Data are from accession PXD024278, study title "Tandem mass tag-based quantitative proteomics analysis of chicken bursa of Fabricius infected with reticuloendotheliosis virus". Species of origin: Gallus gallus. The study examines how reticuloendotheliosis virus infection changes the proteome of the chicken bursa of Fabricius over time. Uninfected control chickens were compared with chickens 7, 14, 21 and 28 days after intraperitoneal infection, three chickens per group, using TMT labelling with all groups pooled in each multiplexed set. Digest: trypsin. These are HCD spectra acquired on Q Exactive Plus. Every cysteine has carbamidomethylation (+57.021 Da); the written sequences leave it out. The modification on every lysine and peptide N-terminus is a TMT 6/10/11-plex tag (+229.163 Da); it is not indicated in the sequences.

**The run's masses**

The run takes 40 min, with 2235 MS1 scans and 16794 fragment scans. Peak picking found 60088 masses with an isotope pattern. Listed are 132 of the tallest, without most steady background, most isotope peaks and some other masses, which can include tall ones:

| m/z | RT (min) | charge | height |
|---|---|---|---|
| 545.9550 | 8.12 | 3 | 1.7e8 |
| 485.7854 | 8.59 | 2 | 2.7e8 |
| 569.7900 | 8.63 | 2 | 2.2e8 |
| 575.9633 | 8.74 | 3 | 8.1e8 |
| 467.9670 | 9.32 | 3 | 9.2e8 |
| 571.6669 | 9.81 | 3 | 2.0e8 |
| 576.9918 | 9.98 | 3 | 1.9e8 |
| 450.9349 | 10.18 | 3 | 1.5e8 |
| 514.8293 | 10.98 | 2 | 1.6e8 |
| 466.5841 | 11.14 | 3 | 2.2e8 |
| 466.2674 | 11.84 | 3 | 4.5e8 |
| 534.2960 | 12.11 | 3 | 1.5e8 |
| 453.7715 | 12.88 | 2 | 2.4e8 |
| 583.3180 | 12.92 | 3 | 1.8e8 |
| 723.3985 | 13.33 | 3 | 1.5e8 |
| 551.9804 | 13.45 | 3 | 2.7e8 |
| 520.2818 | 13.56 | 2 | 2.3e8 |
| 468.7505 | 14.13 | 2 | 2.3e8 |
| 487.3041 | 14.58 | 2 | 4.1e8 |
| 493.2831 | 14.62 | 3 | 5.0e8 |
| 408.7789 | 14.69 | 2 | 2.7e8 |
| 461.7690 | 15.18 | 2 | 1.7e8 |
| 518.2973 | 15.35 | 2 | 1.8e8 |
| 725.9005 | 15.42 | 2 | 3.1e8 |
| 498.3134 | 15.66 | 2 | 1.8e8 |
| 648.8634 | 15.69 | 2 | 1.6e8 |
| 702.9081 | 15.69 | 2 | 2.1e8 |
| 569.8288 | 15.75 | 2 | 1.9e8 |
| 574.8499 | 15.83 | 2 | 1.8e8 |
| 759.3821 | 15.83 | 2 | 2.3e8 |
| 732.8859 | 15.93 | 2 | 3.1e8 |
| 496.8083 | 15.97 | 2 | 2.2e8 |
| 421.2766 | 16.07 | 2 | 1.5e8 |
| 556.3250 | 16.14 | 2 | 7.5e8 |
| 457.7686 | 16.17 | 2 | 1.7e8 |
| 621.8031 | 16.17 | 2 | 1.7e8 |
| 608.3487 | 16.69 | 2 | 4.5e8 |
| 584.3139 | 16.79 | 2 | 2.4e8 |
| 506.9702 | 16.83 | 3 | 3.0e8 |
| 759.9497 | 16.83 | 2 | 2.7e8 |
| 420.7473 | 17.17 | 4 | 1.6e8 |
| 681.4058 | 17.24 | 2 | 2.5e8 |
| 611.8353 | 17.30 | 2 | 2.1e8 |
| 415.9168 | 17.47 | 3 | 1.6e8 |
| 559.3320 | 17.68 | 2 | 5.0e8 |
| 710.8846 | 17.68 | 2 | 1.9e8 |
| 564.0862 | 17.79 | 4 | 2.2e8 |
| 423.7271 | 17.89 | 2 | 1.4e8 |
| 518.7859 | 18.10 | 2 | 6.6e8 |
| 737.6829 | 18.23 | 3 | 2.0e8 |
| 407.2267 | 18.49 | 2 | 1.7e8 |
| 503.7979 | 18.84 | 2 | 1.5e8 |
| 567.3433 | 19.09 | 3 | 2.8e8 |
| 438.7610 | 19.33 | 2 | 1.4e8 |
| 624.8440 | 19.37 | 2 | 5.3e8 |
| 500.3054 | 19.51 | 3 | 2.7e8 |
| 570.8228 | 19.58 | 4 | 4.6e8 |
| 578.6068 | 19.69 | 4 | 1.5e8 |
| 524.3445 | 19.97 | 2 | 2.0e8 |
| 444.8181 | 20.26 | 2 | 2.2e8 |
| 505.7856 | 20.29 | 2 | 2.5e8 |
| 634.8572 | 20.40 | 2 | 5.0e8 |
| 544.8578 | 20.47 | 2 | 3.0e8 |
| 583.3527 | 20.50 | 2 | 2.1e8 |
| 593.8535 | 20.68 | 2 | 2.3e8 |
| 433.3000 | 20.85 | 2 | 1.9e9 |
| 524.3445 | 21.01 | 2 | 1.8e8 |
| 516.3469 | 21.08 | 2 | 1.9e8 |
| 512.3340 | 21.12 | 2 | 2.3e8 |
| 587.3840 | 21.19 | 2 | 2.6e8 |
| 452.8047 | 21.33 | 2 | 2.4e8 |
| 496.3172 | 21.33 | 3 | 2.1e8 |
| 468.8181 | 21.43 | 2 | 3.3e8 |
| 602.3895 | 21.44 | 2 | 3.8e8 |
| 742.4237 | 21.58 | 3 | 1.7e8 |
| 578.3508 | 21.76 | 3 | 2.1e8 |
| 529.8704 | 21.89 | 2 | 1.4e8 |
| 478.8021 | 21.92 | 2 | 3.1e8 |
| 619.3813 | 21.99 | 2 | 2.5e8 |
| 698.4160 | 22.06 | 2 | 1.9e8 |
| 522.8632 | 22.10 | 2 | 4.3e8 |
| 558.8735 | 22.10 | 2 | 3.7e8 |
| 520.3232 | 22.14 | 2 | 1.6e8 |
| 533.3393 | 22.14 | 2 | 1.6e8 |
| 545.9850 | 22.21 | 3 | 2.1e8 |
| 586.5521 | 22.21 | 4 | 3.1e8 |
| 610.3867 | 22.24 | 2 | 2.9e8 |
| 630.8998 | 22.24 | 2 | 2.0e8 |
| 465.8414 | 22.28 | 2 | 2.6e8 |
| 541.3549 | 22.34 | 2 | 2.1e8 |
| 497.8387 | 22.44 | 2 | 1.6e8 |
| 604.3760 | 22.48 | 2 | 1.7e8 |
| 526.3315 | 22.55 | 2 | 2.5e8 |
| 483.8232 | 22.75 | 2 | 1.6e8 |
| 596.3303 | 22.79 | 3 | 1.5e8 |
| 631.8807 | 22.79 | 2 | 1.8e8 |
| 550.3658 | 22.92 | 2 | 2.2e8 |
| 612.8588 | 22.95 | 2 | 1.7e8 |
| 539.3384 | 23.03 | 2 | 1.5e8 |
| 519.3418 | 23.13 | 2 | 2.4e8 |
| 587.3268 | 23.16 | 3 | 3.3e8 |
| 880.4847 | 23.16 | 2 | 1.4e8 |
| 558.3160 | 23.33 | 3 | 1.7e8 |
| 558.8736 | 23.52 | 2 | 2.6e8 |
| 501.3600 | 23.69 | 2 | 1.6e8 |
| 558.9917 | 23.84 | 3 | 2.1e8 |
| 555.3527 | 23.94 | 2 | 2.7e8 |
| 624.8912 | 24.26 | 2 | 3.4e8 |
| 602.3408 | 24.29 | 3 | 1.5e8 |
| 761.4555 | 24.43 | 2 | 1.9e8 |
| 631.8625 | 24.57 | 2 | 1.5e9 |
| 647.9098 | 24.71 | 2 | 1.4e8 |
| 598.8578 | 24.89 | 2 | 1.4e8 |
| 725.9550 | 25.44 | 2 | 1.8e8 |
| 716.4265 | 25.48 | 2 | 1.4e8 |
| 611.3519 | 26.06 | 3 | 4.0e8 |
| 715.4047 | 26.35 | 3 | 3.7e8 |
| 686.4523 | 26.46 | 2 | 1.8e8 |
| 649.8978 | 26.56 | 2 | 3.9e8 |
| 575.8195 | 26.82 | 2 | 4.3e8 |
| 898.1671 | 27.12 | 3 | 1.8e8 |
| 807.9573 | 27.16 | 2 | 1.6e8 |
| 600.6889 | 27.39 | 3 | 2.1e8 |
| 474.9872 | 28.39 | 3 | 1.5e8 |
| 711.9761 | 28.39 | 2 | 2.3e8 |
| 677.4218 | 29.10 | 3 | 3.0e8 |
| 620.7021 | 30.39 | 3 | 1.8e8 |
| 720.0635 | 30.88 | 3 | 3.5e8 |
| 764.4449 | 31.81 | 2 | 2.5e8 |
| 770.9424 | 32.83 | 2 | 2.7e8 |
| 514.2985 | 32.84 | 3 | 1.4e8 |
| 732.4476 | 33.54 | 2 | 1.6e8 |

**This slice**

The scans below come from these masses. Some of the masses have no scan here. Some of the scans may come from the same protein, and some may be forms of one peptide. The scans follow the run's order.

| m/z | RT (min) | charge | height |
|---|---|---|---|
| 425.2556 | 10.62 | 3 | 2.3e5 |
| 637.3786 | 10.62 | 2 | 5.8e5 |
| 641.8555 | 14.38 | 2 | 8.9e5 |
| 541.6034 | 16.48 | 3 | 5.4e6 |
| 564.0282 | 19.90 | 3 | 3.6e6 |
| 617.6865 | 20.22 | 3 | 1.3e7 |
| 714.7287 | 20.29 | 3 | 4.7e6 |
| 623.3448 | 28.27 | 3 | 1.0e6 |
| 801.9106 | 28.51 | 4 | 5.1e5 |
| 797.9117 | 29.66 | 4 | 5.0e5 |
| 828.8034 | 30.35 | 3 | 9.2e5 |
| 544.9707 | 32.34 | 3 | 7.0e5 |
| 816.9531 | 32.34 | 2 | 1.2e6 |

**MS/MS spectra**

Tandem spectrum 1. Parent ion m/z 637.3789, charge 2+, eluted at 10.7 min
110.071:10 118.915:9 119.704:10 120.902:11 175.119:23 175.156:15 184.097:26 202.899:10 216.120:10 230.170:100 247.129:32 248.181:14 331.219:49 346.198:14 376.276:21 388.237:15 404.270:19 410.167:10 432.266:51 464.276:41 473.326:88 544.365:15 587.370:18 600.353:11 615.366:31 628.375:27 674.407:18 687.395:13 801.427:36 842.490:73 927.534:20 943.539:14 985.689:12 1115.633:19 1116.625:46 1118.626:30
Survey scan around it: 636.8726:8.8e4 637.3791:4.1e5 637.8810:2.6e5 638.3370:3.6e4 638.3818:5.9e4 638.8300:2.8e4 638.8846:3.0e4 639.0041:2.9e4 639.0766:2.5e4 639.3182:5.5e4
Peak annotations:
mz,ion
230.170,intact tag
331.219,b1
376.276,y1
404.270,a2
432.266,b2
473.326,y2
587.370,y3
600.353,b4
628.375,prec-H2O^2
674.407,y4
687.395,b5
801.427,b6
842.490,y6
943.539,y7
Putative peptide: TTPASNPK (99%)
From: Transmembrane protein 87B (TMEM87B, A0A8V0Z9L2)

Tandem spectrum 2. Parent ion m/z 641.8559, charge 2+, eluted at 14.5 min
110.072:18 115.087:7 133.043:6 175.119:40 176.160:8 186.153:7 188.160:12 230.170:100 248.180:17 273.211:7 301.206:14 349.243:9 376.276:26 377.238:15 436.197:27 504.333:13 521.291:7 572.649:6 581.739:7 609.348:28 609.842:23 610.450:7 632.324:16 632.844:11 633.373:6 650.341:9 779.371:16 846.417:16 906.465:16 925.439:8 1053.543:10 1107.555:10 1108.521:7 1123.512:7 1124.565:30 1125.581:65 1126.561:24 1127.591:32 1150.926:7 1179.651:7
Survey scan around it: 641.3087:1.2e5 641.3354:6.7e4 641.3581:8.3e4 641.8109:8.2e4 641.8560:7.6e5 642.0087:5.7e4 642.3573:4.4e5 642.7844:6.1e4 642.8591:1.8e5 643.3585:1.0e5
Peak annotations:
mz,ion
230.170,intact tag
349.243,a1
376.276,y1
377.238,b1
504.333,y2
521.291,b3
632.324,b4-H2O
632.844,prec-H2O^2
633.373,y3
650.341,b4
779.371,b5
906.465,y6
Putative peptide: FGSEEQK (99%)
From: Short-chain specific acyl-CoA dehydrogenase, mitochondrial (ACADS, Q5ZL56)

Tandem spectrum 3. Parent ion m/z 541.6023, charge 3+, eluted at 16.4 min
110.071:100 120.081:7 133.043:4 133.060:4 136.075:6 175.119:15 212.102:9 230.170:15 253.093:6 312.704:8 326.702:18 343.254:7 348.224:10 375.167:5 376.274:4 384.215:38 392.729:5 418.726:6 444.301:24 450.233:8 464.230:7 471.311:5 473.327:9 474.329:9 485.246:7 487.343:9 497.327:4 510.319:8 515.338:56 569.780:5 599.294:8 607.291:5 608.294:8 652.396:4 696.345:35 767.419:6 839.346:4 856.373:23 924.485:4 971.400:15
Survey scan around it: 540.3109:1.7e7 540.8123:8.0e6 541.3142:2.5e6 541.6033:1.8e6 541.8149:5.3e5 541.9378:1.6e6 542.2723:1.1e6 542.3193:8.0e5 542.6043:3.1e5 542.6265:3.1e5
Peak annotations:
mz,ion
110.071,imm. H
120.081,imm. F
133.043,imm. C(cam)
136.075,imm. Y
175.119,y1
212.102,internal PN
230.170,intact tag
253.093,internal HD
326.702,b4^2
343.254,b1
375.167,internal PNY
384.215,b5^2
444.301,b2
464.230,b6^2
485.246,y3
487.343,a3
497.327,b3-H2O
515.338,b3
569.780,b8^2
599.294,y4
652.396,b4
696.345,y5
767.419,b5
839.346,y6-NH3
856.373,y6
971.400,y7
Putative peptide: LTAHDCPNYFR (99%)
From: Aldo-keto reductase family 7 member A2 (AKR7A2, A0A8V0ZF25)

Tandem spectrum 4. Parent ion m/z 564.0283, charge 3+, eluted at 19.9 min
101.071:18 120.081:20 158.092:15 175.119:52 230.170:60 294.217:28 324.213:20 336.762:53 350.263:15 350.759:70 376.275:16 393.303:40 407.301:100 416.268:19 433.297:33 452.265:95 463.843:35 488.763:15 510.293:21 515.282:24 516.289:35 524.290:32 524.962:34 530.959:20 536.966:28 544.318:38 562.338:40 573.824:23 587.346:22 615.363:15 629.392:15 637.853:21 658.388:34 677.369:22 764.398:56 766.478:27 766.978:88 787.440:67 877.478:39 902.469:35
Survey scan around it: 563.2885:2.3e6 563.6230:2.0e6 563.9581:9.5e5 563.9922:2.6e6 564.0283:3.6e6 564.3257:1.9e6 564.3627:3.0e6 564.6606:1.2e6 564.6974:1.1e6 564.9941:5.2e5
Peak annotations:
mz,ion
230.170,intact tag
294.217,b1^2
350.759,b2^2
376.275,y1
407.301,b3^2
416.268,y2-NH3
433.297,y2
463.843,b4^2
562.338,y3
629.392,b7^2
677.369,y4
764.398,y5
877.478,y6
Putative peptide: KIILSDEGK (99%)
From: Transcriptional enhancer factor TEF-5 (TEAD3, A0A1D5P2U0) (or a close relative)

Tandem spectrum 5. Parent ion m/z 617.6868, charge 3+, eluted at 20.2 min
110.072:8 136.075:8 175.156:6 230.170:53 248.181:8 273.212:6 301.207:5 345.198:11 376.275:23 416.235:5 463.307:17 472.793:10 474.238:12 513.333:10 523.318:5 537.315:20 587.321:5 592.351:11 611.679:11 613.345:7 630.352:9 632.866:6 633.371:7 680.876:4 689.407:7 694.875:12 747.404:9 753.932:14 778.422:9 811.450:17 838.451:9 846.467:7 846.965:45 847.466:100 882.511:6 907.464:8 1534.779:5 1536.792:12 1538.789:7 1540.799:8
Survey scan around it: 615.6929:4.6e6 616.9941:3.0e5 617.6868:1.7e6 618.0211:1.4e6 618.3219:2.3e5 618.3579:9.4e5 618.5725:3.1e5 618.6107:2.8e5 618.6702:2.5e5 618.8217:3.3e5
Peak annotations:
mz,ion
230.170,intact tag
345.198,b1
376.275,y1
463.307,y2
472.793,b4^2
474.238,b2
537.315,b5^2
587.321,b3
592.351,y3
611.679,prec-H2O^3
630.352,b6^2
632.866,y6^2
633.371,y6^2 iso1
689.407,y7^2
694.875,b7^2
753.932,y8^2
778.422,y4
907.464,y5
Putative peptide: DEIKEWESK (99%)
From: Sorting nexin-2 (SNX2, A0A8V0X9Z2)

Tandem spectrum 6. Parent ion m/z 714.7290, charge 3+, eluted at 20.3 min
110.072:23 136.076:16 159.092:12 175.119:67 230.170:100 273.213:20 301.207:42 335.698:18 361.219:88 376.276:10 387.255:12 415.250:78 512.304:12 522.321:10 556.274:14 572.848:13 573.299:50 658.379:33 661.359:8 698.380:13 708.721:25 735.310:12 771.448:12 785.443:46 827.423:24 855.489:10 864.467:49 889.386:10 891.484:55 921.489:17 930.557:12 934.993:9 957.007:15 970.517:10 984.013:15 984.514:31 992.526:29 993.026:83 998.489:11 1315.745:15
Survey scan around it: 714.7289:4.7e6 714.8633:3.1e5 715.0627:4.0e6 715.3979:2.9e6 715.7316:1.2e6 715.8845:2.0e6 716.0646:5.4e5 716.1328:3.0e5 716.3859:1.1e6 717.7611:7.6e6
Peak annotations:
mz,ion
159.092,imm. W
175.119,y1
230.170,intact tag
273.213,a1
301.207,b1
361.219,y3
387.255,a2
415.250,b2
512.304,b3
522.321,y7^2
556.274,y5-NH3
572.848,y8^2
573.299,y5
658.379,y10^2
698.380,b4
708.721,prec-H2O^3
785.443,b10^2
827.423,b5
864.467,y13^2
891.484,b12^2
921.489,y14^2
930.557,y6
934.993,b13^2
998.489,b7
1315.745,y10
Putative peptide: ANPWEGNTLKPDSVR (99%)
From: Aldo-keto reductase family 7 member A2 (AKR7A2, A0A8V0ZF25)

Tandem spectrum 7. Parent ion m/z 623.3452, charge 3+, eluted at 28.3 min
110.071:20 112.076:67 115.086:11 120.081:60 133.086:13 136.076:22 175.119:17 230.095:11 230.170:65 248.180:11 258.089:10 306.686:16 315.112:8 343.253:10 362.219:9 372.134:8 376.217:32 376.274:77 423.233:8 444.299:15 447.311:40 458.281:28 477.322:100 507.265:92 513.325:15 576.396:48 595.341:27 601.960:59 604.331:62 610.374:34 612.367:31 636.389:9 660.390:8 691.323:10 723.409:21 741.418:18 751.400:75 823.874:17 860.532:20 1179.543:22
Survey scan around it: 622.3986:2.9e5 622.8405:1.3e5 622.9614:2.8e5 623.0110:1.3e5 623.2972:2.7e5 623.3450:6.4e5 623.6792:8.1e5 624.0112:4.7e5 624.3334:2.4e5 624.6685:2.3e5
Peak annotations:
mz,ion
120.081,imm. F
230.170,intact tag
315.112,internal PCG
372.134,internal PCGG
376.274,y1
444.299,b2
477.322,y2
576.396,y3
604.331,b3
723.409,a4
751.400,b4
860.532,y7
1179.543,b9
Putative peptide: TLCFPCGGGLVTK (99%)
From: Signal peptide, CUB domain and EGF like domain containing 1 (SCUBE1, A0A8V0YFI3)

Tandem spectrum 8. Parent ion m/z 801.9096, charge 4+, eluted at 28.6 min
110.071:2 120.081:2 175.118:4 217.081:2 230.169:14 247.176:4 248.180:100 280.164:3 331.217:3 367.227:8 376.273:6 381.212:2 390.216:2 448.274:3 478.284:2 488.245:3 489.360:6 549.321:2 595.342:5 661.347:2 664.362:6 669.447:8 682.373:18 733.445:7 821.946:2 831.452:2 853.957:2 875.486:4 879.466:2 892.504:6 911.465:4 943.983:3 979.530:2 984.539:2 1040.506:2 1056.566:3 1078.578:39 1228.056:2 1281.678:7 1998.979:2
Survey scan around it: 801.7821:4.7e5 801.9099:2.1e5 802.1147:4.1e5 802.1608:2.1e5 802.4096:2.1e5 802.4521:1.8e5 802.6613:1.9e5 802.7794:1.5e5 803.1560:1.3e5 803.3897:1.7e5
Peak annotations:
mz,ion
120.081,imm. F
230.169,intact tag
367.227,y4^2
376.273,y1
448.274,b2
489.360,y2
595.342,b3
664.362,b4-H2O
669.447,y4-CH4SO
682.373,b4
733.445,y4
853.957,y10^2
892.504,b6
Putative peptide: FAFSPLSEEEEDDEQKEPM(ox)LK at M+3 (80%); or FAFSPLSEEEEDDEQKEP(ox)MLK at M+3 (5%)
Same sequence; the site is what is uncertain.
From: Transmembrane protein 87B (TMEM87B, A0A8V0Z9L2)

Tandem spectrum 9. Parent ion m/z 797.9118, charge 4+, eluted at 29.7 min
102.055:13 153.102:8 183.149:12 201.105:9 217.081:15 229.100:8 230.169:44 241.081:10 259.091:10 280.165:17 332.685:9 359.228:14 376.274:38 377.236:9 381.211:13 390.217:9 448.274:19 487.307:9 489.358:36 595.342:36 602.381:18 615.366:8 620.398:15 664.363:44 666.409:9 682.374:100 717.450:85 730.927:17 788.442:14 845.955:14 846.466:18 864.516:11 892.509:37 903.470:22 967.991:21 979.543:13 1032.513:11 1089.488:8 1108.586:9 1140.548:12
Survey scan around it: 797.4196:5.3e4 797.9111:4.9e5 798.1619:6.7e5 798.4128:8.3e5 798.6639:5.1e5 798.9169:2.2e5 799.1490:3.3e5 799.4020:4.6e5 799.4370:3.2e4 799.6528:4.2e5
Peak annotations:
mz,ion
102.055,imm. E
201.105,internal PM-CO
217.081,internal SE
229.100,internal PM
230.169,intact tag
241.081,internal EE-H2O
259.091,internal EE
359.228,y4^2
376.274,y1
377.236,b1
448.274,b2
487.307,internal KE
489.358,y2
595.342,b3
602.381,y6^2
615.366,internal EQK
620.398,y3
664.363,b4-H2O
666.409,y7^2
682.374,b4
717.450,y4
730.927,y8^2
788.442,y9^2
845.955,y10^2
864.516,a6
892.509,b6
979.543,b7
1108.586,b8
Putative peptide: FAFSPLSEEEEDDEQKEPMLK at M+3 (99%)
From: Transmembrane protein 87B (TMEM87B, A0A8V0Z9L2)

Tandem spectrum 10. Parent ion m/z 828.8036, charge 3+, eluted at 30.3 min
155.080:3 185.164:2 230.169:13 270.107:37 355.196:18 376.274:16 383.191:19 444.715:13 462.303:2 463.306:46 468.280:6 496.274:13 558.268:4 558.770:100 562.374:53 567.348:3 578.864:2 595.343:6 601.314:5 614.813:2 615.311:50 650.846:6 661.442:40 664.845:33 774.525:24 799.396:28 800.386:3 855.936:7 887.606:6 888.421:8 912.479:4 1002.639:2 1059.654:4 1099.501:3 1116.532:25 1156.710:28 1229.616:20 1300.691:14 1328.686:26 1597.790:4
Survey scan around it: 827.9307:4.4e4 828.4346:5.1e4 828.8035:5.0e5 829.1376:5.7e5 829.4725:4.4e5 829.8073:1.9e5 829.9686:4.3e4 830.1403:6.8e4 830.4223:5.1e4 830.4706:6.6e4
Peak annotations:
mz,ion
155.080,internal PG
230.169,intact tag
270.107,internal PGD
376.274,y1
383.191,internal PGDI
444.715,b5^2
463.306,y2
496.274,internal PGDIL
558.770,b7^2
562.374,y3
578.864,y9^2
595.343,internal PGDILV
615.311,b8^2
661.442,y4
664.845,b9^2
774.525,y5
799.396,b12^2
855.936,b13^2
887.606,y6
888.421,b5
912.479,b14^2
1002.639,y7
1059.654,y8
1099.501,b7-NH3
1116.532,b7
1156.710,y9
1229.616,b8
1300.691,a9
1328.686,b9
1597.790,b12
Putative peptide: EREEDIDLVPGDILVVSK (99%)
From: Phosphatidylinositol 3-kinase regulatory subunit beta (PIK3R2, E1C2C5)

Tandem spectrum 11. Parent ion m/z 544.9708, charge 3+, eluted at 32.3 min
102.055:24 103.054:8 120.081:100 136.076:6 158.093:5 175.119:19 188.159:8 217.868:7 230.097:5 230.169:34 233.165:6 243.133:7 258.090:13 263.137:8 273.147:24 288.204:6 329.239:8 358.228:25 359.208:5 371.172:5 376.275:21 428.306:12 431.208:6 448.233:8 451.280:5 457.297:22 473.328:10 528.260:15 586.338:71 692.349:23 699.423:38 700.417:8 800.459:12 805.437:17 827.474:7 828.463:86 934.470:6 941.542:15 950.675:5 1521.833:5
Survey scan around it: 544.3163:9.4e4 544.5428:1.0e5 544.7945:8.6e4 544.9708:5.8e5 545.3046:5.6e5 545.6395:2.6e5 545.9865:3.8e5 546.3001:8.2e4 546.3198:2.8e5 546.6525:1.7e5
Peak annotations:
mz,ion
102.055,imm. E
120.081,imm. F
158.093,y1-NH3
175.119,y1
230.097,internal PC-CO
230.169,intact tag
243.133,internal EL
258.090,internal PC
273.147,y4^2
288.204,y2
358.228,b1
371.172,internal PCL
431.208,y3-NH3
448.233,y3
457.297,b2
528.260,y4-NH3
586.338,b3
692.349,y5
699.423,b4
805.437,y6
828.463,b5
941.542,b6
Putative peptide: QVELELFPCLR (99%)
From: Aldo-keto reductase family 7 member A2 (AKR7A2, A0A8V0ZF25)

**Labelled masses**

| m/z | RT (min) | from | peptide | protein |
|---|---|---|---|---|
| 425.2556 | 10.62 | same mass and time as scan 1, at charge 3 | TTPASNPK | TMEM87B |
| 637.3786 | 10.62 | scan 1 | TTPASNPK | TMEM87B |
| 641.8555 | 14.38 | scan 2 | FGSEEQK | ACADS |
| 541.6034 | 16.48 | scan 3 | LTAHDCPNYFR | AKR7A2 |
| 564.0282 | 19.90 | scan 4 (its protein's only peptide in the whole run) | KIILSDEGK | TEAD3 (or a close relative) (rests on one peptide) |
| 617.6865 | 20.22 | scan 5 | DEIKEWESK | SNX2 |
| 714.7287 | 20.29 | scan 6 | ANPWEGNTLKPDSVR | AKR7A2 |
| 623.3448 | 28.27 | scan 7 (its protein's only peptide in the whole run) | TLCFPCGGGLVTK | SCUBE1 (rests on one peptide) |
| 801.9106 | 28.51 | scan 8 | FAFSPLSEEEEDDEQKEPM(ox)LK at M+3 (site uncertain) | TMEM87B |
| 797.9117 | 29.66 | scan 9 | FAFSPLSEEEEDDEQKEPMLK at M+3 | TMEM87B |
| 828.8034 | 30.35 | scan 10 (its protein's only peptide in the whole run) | EREEDIDLVPGDILVVSK | PIK3R2 (rests on one peptide) |
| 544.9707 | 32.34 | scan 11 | QVELELFPCLR | AKR7A2 |
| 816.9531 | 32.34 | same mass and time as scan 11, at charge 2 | QVELELFPCLR | AKR7A2 |

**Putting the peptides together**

- Scans 1, 8 and 9: 2 peptides of Transmembrane protein 87B (TMEM87B, A0A8V0Z9L2). These scans cover residues 211-218 and 485-505 of its 571 residues.
- Scans 3, 6 and 11: 3 peptides of Aldo-keto reductase family 7 member A2 (AKR7A2, A0A8V0ZF25). These scans cover residues 73-87, 173-183 and 316-326 of its 326 residues.